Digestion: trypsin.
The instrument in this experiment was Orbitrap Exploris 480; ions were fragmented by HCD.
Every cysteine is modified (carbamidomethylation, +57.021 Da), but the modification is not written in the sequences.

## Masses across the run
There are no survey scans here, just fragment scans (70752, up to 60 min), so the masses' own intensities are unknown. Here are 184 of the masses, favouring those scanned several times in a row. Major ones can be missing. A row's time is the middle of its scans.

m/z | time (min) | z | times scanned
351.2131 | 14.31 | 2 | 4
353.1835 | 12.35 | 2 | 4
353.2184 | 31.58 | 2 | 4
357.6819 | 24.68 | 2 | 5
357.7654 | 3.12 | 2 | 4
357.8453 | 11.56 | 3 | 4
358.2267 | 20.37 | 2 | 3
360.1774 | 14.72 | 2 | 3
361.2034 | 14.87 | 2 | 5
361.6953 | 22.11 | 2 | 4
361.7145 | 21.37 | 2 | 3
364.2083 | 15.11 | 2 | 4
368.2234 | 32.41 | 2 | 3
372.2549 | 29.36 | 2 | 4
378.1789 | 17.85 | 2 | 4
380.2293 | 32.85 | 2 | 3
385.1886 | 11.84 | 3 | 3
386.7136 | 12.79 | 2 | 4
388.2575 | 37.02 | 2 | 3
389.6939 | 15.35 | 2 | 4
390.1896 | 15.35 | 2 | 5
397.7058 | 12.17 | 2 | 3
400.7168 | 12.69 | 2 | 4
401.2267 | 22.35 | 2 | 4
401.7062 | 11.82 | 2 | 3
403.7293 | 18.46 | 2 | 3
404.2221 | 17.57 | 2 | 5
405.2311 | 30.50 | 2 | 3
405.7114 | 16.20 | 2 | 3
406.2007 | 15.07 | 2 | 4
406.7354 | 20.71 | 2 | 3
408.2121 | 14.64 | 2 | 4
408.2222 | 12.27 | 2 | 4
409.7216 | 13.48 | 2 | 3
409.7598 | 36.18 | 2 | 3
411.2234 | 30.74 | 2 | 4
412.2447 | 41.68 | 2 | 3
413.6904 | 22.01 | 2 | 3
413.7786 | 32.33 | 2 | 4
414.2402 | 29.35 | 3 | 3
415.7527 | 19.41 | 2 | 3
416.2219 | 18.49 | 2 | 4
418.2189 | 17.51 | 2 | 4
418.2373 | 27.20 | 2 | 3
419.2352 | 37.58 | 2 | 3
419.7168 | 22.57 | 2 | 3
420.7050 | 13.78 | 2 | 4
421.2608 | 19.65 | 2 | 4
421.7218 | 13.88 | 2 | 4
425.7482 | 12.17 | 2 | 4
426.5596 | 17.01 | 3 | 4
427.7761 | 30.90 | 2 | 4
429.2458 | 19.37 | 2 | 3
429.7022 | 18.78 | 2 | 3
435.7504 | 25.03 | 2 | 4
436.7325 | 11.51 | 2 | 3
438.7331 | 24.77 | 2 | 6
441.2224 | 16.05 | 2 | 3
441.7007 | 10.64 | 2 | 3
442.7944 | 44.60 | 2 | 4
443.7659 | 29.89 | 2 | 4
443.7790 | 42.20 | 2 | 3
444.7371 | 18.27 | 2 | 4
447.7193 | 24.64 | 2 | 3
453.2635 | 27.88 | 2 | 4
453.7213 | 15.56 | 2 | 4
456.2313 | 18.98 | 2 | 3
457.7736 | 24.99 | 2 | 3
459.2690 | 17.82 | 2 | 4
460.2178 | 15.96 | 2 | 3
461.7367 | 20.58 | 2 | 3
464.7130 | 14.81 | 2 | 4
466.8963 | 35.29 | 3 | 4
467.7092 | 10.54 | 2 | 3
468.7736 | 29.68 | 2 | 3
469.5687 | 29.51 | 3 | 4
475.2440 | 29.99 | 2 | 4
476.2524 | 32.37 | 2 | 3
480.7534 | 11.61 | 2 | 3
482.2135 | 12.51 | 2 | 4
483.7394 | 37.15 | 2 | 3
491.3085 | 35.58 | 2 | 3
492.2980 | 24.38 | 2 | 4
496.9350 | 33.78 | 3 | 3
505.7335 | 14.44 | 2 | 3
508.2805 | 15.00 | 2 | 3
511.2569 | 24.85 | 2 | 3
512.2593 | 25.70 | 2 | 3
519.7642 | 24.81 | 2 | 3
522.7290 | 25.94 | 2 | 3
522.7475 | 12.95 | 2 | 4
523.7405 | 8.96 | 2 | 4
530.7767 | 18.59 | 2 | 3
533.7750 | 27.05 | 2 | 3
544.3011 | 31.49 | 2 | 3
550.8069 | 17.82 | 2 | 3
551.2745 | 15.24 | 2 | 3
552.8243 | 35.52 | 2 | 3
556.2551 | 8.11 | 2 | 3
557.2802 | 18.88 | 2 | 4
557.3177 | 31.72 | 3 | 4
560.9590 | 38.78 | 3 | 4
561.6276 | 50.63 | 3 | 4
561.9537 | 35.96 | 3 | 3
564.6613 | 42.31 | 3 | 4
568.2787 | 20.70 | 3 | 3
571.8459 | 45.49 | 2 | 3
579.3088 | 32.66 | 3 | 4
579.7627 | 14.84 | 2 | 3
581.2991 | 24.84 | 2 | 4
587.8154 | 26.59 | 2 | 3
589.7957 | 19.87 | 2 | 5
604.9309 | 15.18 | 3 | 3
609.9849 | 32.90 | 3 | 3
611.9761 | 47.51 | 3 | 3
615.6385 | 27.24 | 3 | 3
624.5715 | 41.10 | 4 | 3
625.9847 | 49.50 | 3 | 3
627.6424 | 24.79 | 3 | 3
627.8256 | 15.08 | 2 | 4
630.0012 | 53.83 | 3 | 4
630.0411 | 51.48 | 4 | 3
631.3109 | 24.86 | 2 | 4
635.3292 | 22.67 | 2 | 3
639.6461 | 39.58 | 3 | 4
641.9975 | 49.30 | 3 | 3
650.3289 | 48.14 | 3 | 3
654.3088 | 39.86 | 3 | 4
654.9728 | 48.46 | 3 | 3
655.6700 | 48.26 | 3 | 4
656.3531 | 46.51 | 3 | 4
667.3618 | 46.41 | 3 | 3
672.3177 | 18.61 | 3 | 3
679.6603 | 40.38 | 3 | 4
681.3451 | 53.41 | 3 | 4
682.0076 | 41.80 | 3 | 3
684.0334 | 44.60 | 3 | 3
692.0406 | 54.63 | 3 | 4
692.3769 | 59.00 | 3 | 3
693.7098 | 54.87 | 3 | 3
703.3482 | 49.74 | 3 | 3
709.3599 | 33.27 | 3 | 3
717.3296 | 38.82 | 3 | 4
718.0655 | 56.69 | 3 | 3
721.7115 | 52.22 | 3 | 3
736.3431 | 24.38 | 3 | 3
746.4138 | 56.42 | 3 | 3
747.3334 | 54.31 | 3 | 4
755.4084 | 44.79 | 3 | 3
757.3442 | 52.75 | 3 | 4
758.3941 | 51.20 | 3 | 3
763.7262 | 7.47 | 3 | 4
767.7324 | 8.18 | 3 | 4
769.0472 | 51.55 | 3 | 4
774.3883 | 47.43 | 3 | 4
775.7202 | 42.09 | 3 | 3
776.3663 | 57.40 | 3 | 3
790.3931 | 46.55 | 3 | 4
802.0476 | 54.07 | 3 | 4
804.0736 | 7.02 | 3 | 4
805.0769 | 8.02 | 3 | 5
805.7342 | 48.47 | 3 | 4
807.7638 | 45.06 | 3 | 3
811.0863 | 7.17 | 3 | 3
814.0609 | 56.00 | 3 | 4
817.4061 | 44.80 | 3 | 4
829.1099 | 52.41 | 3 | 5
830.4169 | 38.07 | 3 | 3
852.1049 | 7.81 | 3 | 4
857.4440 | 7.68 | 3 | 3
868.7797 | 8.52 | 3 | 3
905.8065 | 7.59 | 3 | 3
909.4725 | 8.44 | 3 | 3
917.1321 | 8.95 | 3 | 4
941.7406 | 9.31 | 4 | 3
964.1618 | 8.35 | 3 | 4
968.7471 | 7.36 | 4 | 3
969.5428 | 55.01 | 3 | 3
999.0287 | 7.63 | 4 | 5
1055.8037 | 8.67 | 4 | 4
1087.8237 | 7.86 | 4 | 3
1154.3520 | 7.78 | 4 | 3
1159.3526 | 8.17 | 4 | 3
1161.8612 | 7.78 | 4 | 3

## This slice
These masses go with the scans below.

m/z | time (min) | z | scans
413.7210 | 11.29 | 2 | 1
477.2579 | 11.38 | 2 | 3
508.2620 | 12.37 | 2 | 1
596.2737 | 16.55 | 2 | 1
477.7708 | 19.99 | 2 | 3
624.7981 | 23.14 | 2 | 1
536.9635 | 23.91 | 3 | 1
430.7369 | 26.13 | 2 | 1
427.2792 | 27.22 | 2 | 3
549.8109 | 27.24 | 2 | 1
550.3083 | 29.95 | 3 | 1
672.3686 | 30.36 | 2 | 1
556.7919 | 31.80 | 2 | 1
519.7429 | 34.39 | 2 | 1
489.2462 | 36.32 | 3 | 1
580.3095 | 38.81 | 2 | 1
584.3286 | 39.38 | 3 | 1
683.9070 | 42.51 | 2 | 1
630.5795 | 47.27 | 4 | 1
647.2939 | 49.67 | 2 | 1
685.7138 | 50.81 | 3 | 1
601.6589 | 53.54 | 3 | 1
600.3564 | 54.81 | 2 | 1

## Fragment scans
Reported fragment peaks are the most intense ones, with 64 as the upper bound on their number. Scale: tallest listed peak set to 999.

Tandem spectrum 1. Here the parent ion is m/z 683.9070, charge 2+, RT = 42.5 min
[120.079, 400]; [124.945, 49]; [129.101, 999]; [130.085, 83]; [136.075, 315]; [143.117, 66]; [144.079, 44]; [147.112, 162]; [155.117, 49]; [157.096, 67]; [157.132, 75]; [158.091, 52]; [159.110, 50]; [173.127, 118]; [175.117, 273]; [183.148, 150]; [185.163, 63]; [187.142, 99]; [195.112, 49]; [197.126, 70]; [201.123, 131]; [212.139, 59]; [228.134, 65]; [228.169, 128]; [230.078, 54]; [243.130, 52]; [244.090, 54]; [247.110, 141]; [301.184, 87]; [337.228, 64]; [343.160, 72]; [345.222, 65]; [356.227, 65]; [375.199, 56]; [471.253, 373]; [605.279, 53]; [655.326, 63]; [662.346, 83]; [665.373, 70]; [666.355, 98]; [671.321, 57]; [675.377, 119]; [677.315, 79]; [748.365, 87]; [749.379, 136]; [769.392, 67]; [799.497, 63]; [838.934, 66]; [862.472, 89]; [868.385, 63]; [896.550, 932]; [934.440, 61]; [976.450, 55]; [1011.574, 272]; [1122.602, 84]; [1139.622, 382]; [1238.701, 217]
Peak identities: 175.117: y1 +R, 345.222: y3 +GL, 799.497: y7, 896.550: y8 +P, 1011.574: y9 +D, 1238.701: y11 +VQ, 228.169: b2 +KV, 356.227: b3 +Q, 471.253: b4 +D, 158.091: y1-NH3, 1122.602: y10-NH3, 343.160: int(VQD)
Best hit: KVQDPLEIVGLR (confident)

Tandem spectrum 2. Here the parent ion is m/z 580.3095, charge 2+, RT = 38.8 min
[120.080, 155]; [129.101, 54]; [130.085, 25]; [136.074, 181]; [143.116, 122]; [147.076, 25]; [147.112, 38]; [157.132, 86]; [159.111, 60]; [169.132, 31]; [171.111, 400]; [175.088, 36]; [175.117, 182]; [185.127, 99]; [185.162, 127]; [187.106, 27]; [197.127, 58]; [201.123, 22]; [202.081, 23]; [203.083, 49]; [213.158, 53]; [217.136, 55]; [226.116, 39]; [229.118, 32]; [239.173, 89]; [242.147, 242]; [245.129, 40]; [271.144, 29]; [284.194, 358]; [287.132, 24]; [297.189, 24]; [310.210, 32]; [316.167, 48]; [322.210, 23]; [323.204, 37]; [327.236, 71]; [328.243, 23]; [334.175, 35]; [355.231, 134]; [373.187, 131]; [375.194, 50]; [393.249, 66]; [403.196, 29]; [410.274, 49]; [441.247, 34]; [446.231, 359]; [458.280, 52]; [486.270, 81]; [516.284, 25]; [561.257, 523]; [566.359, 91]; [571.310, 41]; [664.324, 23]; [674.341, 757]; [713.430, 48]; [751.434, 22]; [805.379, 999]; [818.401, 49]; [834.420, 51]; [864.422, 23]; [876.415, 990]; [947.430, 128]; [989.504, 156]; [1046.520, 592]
Peak identities: 175.117: y1 +R, 375.194: y3 +AE, 446.231: y4 +A, 561.257: y5 +D, 674.341: y6 +I, 805.379: y7 +M, 403.196: y7(2+), 876.415: y8 +A, 989.504: y9 +L, 1046.520: y10 +G, 171.111: b2 +IG, 284.194: b3 +L, 355.231: b4 +A, 486.270: b5 +M, 287.132: y2-NH3, 143.116: a2, 327.236: a4, 157.132: int(LA-CO), 175.088: int(AM-CO), 185.127: int(LA), 201.123: int(ID-CO), 203.083: int(AM), 217.136: int(MI-CO), 229.118: int(ID), 242.147: int(GLA), 245.129: int(MI), 316.167: int(LAM), 373.187: int(GLAM)
Best hit: IGLAMIDAAER (confident)

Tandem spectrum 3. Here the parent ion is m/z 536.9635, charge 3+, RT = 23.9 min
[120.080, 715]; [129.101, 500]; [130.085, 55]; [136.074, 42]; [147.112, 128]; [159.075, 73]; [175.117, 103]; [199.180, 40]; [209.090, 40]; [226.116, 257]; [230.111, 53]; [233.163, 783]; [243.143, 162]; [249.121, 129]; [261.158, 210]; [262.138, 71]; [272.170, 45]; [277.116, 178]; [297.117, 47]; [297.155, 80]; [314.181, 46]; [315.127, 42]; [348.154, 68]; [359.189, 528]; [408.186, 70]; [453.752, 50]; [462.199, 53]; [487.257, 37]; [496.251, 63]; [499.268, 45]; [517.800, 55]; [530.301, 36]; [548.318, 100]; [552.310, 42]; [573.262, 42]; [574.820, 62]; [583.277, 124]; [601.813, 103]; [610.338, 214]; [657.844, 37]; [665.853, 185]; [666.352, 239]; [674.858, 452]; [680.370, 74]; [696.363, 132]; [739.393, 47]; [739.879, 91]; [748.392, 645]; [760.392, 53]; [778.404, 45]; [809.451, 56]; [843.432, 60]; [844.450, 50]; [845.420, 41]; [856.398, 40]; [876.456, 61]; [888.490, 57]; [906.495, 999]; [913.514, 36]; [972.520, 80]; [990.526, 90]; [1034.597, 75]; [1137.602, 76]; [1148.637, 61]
Peak identities: 147.112: y1 +K, 262.138: y2 +D, 359.189: y3 +P, 496.251: y4 +H, 583.277: y5 +S, 696.363: y6 +L, 809.451: y7 +L, 906.495: y8 +P, 453.752: y8(2+), 1034.597: y9 +K, 517.800: y9(2+), 1148.637: y10 +N, 574.820: y10(2+), 610.338: y11(2+) +A, 674.858: y12(2+) +E, 748.392: y13(2+) +F, 499.268: y13(3+), 261.158: b2 +IF, 913.514: b8, 129.101: y1-H2O, 130.085: y1-NH3, 888.490: y8-H2O, 666.352: y12-NH3(2+), 739.393: y13-H2O(2+), 739.879: y13-NH3(2+), 665.853: b12-NH3(2+), 233.163: a2, 243.143: int(NK), 249.121: int(FE-CO), 277.116: int(FE), 297.117: int(EAN-H2O), 314.181: int(ANK), 315.127: int(EAN), 348.154: int(FEA), 548.318: int(PLLSH), 120.080: imm(F)
Best hit: IFEANKPLLSHPDK (confident)

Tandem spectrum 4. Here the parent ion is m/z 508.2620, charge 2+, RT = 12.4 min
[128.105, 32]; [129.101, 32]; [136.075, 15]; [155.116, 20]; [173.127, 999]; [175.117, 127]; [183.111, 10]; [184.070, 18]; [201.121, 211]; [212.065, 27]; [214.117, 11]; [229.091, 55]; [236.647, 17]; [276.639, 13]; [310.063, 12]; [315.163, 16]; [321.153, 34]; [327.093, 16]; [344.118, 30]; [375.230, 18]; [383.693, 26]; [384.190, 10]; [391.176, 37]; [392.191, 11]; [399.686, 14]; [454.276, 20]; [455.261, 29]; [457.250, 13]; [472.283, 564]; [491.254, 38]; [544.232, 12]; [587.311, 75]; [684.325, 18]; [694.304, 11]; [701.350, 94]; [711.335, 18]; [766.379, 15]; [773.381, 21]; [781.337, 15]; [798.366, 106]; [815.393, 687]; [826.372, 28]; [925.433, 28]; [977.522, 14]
Peak identities: 175.117: y1 +R, 375.230: y3 +TV, 472.283: y4 +P, 236.647: y4(2+), 587.311: y5 +D, 701.350: y6 +N, 815.393: y7 +N, 201.121: b2 +TV, 315.163: b3 +N, 544.232: b5 +ND, 454.276: y4-H2O, 455.261: y4-NH3, 684.325: y6-NH3, 798.366: y7-NH3, 399.686: y7-NH3(2+), 183.111: b2-H2O, 173.127: a2, 214.117: int(VN), 229.091: int(NN), 344.118: int(NND)
Best hit: TVNNDPTVR (confident)

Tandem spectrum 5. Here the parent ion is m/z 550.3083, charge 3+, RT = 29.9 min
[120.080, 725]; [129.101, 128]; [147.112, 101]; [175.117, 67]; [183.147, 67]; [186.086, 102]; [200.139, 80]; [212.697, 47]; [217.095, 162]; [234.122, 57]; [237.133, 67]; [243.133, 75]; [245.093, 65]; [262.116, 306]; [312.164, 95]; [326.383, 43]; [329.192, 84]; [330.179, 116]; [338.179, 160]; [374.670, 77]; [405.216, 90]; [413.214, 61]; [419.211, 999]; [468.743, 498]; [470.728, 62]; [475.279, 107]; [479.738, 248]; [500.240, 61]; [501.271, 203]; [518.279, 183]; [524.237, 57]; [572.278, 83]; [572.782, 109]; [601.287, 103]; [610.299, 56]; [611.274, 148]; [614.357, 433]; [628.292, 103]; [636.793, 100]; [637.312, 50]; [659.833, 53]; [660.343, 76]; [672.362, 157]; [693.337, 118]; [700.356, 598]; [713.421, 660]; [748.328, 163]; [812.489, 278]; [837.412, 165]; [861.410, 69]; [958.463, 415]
Peak identities: 175.117: y1 +R, 329.192: y3 +PG, 501.271: y5 +AT, 614.357: y6 +I, 713.421: y7 +V, 812.489: y8 +V, 475.279: y9(2+) +H, 500.240: b4, 601.287: b5 +T, 700.356: b6 +V, 837.412: b7 +H, 419.211: b7(2+), 468.743: b8(2+) +V, 518.279: b9(2+) +V, 312.164: y3-NH3, 413.214: y4-NH3, 672.362: a6, 237.133: int(VH), 338.179: int(TVH)
Best hit: RLDDTVHVVIATPGR (confident)

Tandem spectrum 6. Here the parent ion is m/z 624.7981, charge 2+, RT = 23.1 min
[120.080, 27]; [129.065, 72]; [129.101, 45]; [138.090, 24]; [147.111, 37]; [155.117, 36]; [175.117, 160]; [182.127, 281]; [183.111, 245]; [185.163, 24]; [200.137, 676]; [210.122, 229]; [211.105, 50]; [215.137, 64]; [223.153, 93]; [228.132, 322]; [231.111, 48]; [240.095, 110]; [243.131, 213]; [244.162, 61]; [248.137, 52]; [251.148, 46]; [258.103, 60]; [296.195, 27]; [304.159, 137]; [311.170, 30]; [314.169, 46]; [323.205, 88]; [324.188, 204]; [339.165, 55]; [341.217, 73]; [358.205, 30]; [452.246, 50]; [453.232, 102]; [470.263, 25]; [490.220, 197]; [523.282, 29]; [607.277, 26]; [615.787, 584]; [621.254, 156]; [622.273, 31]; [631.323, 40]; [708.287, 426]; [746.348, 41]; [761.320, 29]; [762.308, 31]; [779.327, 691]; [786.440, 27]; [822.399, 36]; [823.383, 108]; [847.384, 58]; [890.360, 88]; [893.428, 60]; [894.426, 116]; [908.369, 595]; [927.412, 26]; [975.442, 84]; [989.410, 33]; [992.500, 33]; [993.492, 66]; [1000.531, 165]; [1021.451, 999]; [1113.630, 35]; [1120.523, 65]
Peak identities: 175.117: y1 +R, 304.159: y2 +E, 490.220: y4 +GE, 621.254: y5 +M, 708.287: y6 +S, 779.327: y7 +A, 908.369: y8 +E, 1021.451: y9 +L, 1120.523: y10 +V, 228.132: b2 +QV, 341.217: b3 +L, 761.320: y7-H2O, 762.308: y7-NH3, 890.360: y8-H2O, 210.122: b2-H2O, 211.105: b2-NH3, 323.205: b3-H2O, 324.188: b3-NH3, 452.246: b4-H2O, 453.232: b4-NH3, 523.282: b5-H2O, 927.412: b9-H2O, 200.137: a2, 615.787: precursor-H2O(2+), 215.137: int(LE-CO), 243.131: int(LE), 314.169: int(LEA)
Best hit: QVLEASMGEER (confident)

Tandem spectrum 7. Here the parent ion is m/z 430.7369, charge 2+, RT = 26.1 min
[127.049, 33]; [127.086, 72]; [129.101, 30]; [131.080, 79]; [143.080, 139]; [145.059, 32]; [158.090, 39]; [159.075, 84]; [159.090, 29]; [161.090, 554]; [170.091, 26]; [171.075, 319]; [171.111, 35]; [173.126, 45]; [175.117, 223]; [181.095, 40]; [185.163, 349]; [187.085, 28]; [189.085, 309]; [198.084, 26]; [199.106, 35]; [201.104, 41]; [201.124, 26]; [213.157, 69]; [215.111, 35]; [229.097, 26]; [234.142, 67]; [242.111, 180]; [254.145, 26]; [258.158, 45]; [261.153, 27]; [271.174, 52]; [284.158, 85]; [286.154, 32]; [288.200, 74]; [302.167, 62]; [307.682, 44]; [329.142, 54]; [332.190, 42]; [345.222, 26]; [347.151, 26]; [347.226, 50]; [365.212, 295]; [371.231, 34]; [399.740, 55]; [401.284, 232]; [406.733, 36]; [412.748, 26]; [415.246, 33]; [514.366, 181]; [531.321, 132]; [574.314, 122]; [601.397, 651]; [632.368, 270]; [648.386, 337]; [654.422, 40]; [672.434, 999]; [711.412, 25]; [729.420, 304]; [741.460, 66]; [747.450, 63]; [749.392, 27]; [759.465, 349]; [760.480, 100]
Peak identities: 175.117: y1 +R, 288.200: y2 +L, 345.222: y3 +G, 531.321: y5 +VS, 632.368: y6 +T, 729.420: y7 +P, 365.212: y7(2+), 229.097: b2 +MP, 158.090: y1-NH3, 271.174: y2-NH3, 307.682: y6-H2O(2+), 711.412: y7-H2O, 201.104: a2
Best hit: MPTVSGLR (fairly confident)
Apparently also in the isolation window: TSASIILR, 2+, precursor 430.76. Ions: 189.085: b2, 347.151: b4, 401.284: y3, 514.366: y4, 601.397: y5, 672.434: y6, 759.465: y7

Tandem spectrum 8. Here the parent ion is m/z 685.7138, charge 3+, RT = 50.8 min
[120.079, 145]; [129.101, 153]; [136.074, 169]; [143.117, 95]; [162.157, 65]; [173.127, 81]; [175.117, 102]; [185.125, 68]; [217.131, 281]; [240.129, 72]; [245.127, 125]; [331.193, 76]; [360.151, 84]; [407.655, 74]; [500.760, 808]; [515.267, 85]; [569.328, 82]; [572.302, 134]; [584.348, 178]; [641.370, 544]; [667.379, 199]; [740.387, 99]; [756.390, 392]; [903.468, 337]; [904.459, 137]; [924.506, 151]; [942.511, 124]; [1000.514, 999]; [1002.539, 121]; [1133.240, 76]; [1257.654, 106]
Peak identities: 175.117: y1 +R, 584.348: y6, 641.370: y7 +G, 756.390: y8 +D, 903.468: y9 +F, 1000.514: y10 +P, 500.760: y10(2+), 1257.654: y13 +SGI, 942.511: b11, 667.379: b8-H2O, 924.506: b11-H2O, 143.117: a2, 217.131: int(PF-CO), 245.127: int(PF), 360.151: int(PFD), 120.079: imm(F)
Best hit: IGTSAALAISGIPFDGPIGAAR (fairly confident)

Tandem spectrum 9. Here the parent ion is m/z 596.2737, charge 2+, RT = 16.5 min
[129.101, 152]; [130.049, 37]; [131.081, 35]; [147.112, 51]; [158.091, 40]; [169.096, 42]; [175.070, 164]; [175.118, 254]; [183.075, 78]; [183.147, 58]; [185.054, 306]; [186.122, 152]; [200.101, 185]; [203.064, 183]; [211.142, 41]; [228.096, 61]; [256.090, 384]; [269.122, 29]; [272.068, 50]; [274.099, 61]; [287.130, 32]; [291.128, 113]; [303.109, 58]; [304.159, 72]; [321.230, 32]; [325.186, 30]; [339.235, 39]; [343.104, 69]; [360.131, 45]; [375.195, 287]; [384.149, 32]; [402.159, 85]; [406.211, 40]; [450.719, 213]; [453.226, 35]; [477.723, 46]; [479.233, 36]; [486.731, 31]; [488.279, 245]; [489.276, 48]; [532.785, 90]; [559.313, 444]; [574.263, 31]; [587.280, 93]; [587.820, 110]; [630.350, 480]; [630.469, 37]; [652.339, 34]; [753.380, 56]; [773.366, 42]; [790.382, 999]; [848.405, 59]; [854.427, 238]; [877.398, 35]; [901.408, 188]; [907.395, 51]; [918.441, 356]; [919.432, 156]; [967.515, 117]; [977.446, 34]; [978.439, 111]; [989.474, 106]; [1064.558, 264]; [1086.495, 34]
Peak identities: 175.118: y1 +R, 304.159: y2 +E, 375.195: y3 +A, 488.279: y4 +I, 559.313: y5 +A, 630.350: y6 +A, 790.382: y7 +C, 918.441: y8 +Q, 989.474: y9 +A, 203.064: b2 +DS, 274.099: b3 +A, 402.159: b4 +Q, 158.091: y1-NH3, 287.130: y2-NH3, 901.408: y8-NH3, 450.719: y8-H2O(2+), 486.731: y9-NH3(2+), 185.054: b2-H2O, 256.090: b3-H2O, 384.149: b4-H2O, 175.070: a2, 200.101: int(AQ), 303.109: int(CAA), 360.131: int(AQC)
Best hit: DSAQCAAIAER (confident)

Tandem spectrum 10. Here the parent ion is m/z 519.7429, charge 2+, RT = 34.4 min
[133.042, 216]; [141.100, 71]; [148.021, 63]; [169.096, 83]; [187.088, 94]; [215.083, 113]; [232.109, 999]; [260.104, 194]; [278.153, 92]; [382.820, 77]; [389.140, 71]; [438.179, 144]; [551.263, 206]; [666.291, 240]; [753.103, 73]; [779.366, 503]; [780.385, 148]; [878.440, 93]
Peak identities: 278.153: y2 +MK, 438.179: y3 +C, 551.263: y4 +I, 666.291: y5 +D, 779.366: y6 +I, 878.440: y7 +V, 260.104: b2 +CV, 133.042: a1, 232.109: a2
Best hit: CVIDICMK (confident)

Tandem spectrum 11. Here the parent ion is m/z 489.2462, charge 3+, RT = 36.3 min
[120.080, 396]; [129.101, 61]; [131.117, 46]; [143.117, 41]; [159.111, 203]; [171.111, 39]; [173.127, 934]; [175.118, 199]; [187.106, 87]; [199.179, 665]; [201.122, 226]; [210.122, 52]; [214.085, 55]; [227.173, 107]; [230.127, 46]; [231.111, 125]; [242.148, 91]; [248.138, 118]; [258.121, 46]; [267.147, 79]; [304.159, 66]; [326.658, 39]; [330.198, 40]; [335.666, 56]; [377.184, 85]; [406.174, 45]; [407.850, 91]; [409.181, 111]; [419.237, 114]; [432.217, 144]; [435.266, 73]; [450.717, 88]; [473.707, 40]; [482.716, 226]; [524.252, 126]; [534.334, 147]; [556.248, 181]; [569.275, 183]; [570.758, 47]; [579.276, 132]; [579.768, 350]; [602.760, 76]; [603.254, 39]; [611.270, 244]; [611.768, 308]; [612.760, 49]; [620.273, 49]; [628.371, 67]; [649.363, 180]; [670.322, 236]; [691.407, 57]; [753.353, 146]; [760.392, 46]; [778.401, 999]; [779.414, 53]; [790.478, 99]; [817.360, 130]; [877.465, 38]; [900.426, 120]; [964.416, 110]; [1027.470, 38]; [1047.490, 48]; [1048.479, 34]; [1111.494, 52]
Peak identities: 175.118: y1 +R, 304.159: y2 +E, 432.217: y3 +Q, 569.275: y4 +H, 670.322: y5 +T, 335.666: y5(2+), 817.360: y6 +M[Oxidation], 409.181: y6(2+), 964.416: y7 +F, 482.716: y7(2+), 1111.494: y8 +F, 556.248: y8(2+), 620.273: y9(2+) +Q, 227.173: b2 +LL, 649.363: b5 +QFF, 326.658: y5-H2O(2+), 753.353: y6-CH4SO, 377.184: y6-CH4SO(2+), 900.426: y7-CH4SO, 450.717: y7-CH4SO(2+), 473.707: y7-H2O(2+), 1047.490: y8-CH4SO, 524.252: y8-CH4SO(2+), 611.270: y9-H2O(2+), 611.768: y9-NH3(2+), 778.401: b6-H2O, 199.179: a2, 242.148: int(LQ), 120.080: imm(F)
Best hit: LLQFFM[Oxidation]THQER (confident)

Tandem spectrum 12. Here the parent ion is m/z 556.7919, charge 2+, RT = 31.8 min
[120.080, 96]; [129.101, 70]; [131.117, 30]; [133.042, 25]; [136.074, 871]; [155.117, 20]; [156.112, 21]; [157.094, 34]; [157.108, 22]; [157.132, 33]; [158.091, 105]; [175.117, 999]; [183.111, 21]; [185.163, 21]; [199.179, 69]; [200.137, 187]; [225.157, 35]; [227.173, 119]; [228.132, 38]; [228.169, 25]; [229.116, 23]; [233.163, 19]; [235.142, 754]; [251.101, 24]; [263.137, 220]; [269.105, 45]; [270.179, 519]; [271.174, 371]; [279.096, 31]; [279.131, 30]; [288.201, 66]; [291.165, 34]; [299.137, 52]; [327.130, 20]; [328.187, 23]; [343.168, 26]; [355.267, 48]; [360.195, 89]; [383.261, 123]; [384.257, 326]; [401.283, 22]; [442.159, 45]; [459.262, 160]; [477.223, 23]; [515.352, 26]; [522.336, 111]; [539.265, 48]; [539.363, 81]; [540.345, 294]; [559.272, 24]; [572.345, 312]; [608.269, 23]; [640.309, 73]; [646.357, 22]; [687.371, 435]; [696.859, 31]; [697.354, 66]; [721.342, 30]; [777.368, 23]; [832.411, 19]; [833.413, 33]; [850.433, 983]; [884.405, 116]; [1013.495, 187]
Peak identities: 175.117: y1 +R, 360.195: y3 +NA, 459.262: y4 +V, 572.345: y5 +L, 687.371: y6 +D, 850.433: y7 +Y, 1013.495: y8 +Y, 263.137: b2 +VY, 157.108: y1-H2O, 158.091: y1-NH3, 343.168: y3-NH3, 833.413: y7-NH3, 235.142: a2, 229.116: int(DL), 251.101: int(YD-CO), 279.096: int(YD), 299.137: int(YY-CO), 327.130: int(YY), 442.159: int(YYD), 136.074: imm(Y)
Best hit: VYYDLVNAR (confident)

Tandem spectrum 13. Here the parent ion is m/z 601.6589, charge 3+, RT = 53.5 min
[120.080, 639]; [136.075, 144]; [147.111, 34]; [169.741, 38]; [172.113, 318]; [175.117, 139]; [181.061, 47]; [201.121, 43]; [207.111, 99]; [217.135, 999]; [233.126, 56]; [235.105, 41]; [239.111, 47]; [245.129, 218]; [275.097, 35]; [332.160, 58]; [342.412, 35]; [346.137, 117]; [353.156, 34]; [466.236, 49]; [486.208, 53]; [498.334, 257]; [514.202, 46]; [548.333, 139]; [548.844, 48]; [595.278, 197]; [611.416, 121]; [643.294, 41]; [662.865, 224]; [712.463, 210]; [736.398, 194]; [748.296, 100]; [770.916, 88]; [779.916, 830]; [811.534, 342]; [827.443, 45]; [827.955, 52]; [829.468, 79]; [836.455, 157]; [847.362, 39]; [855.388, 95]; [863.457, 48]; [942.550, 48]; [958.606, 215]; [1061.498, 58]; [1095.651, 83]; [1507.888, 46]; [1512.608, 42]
Peak identities: 175.117: y1 +R, 498.334: y4 +PLL, 611.416: y5 +L, 712.463: y6 +T, 811.534: y7 +V, 958.606: y8 +F, 1095.651: y9 +H, 548.333: y9(2+), 662.865: y12(2+) +GGD, 736.398: y13(2+) +F, 779.916: y14(2+) +S, 836.455: y15(2+) +L, 245.129: b2 +ML, 332.160: b3 +S, 770.916: y14-H2O(2+), 827.443: y15-H2O(2+), 217.135: a2, 201.121: int(LS), 207.111: int(SF-CO), 235.105: int(SF), 120.080: imm(F)
Best hit: MLSFGGDHFVTLPLLR (confident)

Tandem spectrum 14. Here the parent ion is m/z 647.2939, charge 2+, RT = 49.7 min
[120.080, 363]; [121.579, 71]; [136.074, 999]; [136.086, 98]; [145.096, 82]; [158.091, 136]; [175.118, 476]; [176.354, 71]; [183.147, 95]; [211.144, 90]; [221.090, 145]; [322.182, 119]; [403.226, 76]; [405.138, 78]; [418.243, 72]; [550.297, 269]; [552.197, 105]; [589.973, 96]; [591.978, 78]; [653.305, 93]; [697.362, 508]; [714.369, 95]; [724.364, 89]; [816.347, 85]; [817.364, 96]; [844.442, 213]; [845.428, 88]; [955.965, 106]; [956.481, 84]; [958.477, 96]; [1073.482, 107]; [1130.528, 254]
Peak identities: 175.118: y1 +R, 403.226: y3 +LD, 550.297: y4 +F, 697.362: y5 +F, 844.442: y6 +F, 958.477: y7 +N, 1130.528: y9 +GD, 221.090: b2 +YG, 158.091: y1-NH3, 120.080: imm(F), 136.074: imm(Y)
Best hit: YGDNFFFLDR (fairly confident)

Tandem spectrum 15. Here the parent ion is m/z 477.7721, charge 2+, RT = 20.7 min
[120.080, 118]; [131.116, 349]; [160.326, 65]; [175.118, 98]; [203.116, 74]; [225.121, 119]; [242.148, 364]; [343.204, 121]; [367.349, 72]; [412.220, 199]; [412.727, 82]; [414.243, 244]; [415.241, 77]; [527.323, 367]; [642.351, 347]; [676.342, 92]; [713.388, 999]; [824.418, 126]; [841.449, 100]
Peak identities: 175.118: y1 +R, 343.204: y3 +PA, 414.243: y4 +A, 527.323: y5 +L, 642.351: y6 +D, 713.388: y7 +A, 841.449: y8 +Q, 242.148: b2 +LQ, 824.418: y8-NH3, 412.220: y8-H2O(2+), 225.121: b2-NH3
Best hit: LQADLAPAR (confident)

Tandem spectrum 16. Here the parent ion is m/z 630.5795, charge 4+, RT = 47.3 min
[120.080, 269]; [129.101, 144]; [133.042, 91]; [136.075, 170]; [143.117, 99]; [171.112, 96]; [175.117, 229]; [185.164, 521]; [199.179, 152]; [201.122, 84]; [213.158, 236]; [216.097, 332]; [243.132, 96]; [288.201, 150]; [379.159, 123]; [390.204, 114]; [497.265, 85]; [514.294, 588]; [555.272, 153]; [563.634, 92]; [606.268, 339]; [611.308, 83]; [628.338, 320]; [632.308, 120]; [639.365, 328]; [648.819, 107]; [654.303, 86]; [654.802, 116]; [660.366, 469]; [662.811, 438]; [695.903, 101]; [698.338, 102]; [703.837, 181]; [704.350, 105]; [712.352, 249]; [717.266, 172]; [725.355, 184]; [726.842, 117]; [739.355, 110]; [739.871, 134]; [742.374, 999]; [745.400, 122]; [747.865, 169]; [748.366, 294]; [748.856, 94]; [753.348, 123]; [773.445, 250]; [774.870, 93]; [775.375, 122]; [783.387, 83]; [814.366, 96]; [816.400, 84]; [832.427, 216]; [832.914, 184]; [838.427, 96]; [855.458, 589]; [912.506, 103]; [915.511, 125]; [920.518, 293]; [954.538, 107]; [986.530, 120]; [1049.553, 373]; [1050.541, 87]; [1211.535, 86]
Peak identities: 175.117: y1 +R, 288.201: y2 +L, 514.294: y4 +PE, 628.338: y5 +N, 742.374: y6 +N, 855.458: y7 +L, 954.538: y8 +V, 216.097: b2 +TN, 379.159: b3 +Y, 1211.535: b12, 606.268: b12(2+), 662.811: b13(2+) +I, 712.352: b14(2+) +V, 747.865: b15(2+) +A, 783.387: b16(2+) +A, 832.914: b17(2+) +V, 497.265: y4-NH3, 611.308: y5-NH3, 725.355: y6-NH3, 838.427: y7-NH3, 654.303: b13-NH3(2+), 703.837: b14-NH3(2+), 739.355: b15-NH3(2+), 774.870: b16-NH3(2+), 143.117: int(VA-CO), 171.112: int(VA), 243.132: int(EL), 136.075: imm(Y), 654.802: b13-NH3(2+) M+1, 748.366: b15(2+) M+1, 775.375: b16-NH3(2+) M+1
Best hit: TNYSNPPTHGAAIVAAVLNNPELR (confident)
Apparently also in the isolation window: VLEFLGDTVIR, 2+, precursor 631.36. Ions: 213.158: b2, 660.366: y6, 773.445: y7, 920.518: y8, 1049.553: y9

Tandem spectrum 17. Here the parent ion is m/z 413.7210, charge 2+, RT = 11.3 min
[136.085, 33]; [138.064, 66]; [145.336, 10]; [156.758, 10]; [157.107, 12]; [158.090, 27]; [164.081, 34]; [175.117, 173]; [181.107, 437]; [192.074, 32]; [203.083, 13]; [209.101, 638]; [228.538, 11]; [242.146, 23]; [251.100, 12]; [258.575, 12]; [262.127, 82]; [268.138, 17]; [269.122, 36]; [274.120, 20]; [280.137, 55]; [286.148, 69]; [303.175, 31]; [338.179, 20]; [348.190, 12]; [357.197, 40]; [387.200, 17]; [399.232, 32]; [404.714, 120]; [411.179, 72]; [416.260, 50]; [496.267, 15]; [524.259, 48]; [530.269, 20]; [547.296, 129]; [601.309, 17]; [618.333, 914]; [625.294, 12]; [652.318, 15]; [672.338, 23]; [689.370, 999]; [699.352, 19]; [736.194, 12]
Peak identities: 175.117: y1 +R, 303.175: y2 +Q, 416.260: y3 +L, 547.296: y4 +M, 618.333: y5 +A, 689.370: y6 +A, 209.101: b2 +HA, 280.137: b3 +A, 411.179: b4 +M, 524.259: b5 +L, 652.318: b6 +Q, 157.107: y1-H2O, 158.090: y1-NH3, 286.148: y2-NH3, 399.232: y3-NH3, 530.269: y4-NH3, 601.309: y5-NH3, 672.338: y6-NH3, 262.127: b3-H2O, 181.107: a2, 496.267: a5, 404.714: precursor-H2O(2+), 203.083: int(AM), 242.146: int(LQ), 274.120: int(AAM), 387.200: int(AAML)
Best hit: HAAMLQR (confident)

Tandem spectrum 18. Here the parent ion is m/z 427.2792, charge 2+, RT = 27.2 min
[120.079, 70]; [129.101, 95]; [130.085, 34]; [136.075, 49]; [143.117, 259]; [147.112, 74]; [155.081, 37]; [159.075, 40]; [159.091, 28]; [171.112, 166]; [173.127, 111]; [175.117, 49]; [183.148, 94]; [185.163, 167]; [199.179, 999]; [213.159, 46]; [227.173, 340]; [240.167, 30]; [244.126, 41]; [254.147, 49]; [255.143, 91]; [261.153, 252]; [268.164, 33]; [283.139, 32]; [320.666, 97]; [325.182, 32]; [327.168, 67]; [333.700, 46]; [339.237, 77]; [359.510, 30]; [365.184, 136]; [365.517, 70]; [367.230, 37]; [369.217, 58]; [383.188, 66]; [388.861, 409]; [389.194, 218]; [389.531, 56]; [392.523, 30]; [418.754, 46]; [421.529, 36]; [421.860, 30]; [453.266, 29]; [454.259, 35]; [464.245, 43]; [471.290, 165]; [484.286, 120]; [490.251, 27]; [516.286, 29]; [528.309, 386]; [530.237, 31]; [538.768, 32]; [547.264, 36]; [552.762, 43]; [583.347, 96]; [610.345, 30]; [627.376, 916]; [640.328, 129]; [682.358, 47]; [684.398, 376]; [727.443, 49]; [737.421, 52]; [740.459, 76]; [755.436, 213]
Peak identities: 147.112: y1 +K, 261.153: y2 +N, 471.290: y4 +PI, 528.309: y5 +G, 627.376: y6 +V, 740.459: y7 +I, 227.173: b2 +LI, 129.101: y1-H2O, 130.085: y1-NH3, 244.126: y2-NH3, 454.259: y4-NH3, 610.345: y6-NH3, 199.179: a2, 155.081: int(GP), 185.163: int(IV-CO), 213.159: int(IV), 254.147: int(VGP), 268.164: int(GPI), 325.182: int(PIN), 367.230: int(IVGP)
Best hit: LIVGPINK (fairly confident)

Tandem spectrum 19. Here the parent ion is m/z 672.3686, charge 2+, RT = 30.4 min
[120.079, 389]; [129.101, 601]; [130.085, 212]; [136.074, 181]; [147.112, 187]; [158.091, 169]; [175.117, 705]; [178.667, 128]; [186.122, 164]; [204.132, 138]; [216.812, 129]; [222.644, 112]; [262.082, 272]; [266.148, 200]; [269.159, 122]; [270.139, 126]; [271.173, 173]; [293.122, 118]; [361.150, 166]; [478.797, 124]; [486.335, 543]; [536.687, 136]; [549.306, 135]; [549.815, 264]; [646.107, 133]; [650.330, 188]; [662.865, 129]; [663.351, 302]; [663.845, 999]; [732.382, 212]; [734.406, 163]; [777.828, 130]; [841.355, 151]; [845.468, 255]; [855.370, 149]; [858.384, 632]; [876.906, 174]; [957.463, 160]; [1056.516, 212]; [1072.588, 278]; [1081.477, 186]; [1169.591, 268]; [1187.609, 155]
Peak identities: 175.117: y1 +R, 486.335: y4 +VVL, 1072.588: y9, 1187.609: y10 +D, 858.384: b7, 957.463: b8 +V, 1056.516: b9 +V, 1169.591: b10 +L, 158.091: y1-NH3, 271.173: y2-NH3, 841.355: b7-NH3, 663.351: precursor-H2O(2+), 663.845: precursor-NH3(2+)
Best hit: RDEQTLDVVLR (fairly confident)

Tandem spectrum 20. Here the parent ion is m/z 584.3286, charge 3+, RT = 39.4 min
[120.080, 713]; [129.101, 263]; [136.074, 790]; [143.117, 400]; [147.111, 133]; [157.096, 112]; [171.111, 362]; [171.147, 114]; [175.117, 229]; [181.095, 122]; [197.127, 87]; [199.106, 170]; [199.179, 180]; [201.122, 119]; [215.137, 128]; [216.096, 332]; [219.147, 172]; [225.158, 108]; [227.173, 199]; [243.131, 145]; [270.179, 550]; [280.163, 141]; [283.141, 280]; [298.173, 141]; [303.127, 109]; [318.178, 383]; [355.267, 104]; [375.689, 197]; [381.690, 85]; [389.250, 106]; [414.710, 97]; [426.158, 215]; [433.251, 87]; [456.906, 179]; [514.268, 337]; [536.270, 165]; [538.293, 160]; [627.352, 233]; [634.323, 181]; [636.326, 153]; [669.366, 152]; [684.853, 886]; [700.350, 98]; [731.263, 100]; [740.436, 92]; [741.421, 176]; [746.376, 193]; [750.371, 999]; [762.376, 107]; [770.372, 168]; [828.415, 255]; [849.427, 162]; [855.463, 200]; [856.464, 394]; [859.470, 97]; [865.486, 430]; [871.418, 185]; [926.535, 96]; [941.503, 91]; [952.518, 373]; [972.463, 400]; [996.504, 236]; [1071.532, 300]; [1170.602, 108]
Peak identities: 175.117: y1 +R, 389.250: y3 +IT, 770.372: y6 +HED, 871.418: y7 +T, 972.463: y8 +T, 1071.532: y9 +V, 536.270: y9(2+), 1170.602: y10 +V, 636.326: y11(2+) +T, 684.853: y12(2+) +P, 157.096: b2 +VG, 270.179: b3 +L, 129.101: a2, 280.163: int(PTV-H2O), 298.173: int(PTV)
Best hit: VGLLPTVVTTHEDITR (confident)

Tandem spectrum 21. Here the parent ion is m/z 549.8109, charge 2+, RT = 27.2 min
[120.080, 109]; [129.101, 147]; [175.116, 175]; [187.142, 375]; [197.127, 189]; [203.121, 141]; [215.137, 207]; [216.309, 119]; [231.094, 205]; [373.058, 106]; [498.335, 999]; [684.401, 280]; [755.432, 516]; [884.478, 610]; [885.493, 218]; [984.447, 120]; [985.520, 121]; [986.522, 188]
Peak identities: 175.116: y1 +R, 498.335: y4 +PII, 684.401: y6 +AD, 755.432: y7 +A, 884.478: y8 +E, 985.520: y9 +T, 215.137: b2 +LT, 197.127: b2-H2O, 187.142: a2, 231.094: int(TE)
Best hit: LTEAADPIIR (confident)

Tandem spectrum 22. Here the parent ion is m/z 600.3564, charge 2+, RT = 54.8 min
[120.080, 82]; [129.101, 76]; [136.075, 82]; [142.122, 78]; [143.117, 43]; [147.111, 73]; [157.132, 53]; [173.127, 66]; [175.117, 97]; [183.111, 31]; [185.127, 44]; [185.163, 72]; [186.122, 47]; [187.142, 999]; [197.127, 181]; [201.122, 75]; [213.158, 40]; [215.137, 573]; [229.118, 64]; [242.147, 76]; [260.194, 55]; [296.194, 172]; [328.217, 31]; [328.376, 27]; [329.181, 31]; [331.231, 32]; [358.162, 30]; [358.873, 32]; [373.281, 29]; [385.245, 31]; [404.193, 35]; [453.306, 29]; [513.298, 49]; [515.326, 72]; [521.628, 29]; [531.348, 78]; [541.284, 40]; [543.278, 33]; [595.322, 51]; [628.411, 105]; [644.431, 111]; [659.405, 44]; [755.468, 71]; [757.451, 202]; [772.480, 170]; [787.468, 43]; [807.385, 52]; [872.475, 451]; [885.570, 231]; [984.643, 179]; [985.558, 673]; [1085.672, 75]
Peak identities: 175.117: y1 +R, 515.326: y4 +NLL, 628.411: y5 +L, 757.451: y6 +E, 872.475: y7 +D, 985.558: y8 +L, 215.137: b2 +TL, 328.217: b3 +L, 197.127: b2-H2O, 187.142: a2, 201.122: int(LD-CO), 229.118: int(LD)
Best hit: TLLDELNLLR (confident)
Apparently also in the isolation window: ITVLQLSALLK, 2+, precursor 599.89. Ions: 147.111: y1, 260.194: y2, 531.348: y5, 644.431: y6, 772.480: y7, 885.570: y8, 984.643: y9

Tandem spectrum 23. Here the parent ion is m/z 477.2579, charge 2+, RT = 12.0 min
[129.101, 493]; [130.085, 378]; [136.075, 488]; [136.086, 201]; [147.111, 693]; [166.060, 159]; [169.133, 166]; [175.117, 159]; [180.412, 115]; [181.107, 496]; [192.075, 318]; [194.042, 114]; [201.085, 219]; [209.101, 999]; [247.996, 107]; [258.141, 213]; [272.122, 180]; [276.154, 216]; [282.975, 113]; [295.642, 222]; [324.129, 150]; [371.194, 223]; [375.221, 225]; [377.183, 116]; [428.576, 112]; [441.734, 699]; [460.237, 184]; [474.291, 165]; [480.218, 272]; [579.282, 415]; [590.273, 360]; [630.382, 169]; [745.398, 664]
Peak identities: 147.111: y1 +K, 276.154: y2 +E, 375.221: y3 +V, 474.291: y4 +V, 630.382: y6 +GV, 745.398: y7 +D, 441.734: y8(2+) +H, 209.101: b2 +AH, 324.129: b3 +D, 480.218: b5 +GV, 579.282: b6 +V, 129.101: y1-H2O, 130.085: y1-NH3, 258.141: y2-H2O, 181.107: a2, 272.122: int(DGV)
Best hit: AHDGVVVEK (confident)

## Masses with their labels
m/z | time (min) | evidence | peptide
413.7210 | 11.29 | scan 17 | HAAMLQR
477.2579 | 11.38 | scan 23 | AHDGVVVEK
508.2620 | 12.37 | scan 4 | TVNNDPTVR
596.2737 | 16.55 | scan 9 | DSAQCAAIAER
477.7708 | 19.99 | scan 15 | LQADLAPAR
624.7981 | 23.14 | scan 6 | QVLEASMGEER
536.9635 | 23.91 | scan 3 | IFEANKPLLSHPDK
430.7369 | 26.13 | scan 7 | MPTVSGLR
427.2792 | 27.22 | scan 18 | LIVGPINK
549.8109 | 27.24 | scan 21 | LTEAADPIIR
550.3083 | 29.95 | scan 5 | RLDDTVHVVIATPGR
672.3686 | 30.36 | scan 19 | RDEQTLDVVLR
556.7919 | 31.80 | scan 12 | VYYDLVNAR
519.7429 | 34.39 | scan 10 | CVIDICMK
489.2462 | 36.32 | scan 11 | LLQFFM[Oxidation]THQER
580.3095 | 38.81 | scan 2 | IGLAMIDAAER
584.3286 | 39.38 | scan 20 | VGLLPTVVTTHEDITR
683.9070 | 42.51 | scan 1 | KVQDPLEIVGLR
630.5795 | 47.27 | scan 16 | TNYSNPPTHGAAIVAAVLNNPELR
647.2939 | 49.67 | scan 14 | YGDNFFFLDR
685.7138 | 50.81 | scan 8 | IGTSAALAISGIPFDGPIGAAR
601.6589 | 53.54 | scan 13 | MLSFGGDHFVTLPLLR
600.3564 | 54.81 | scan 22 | TLLDELNLLR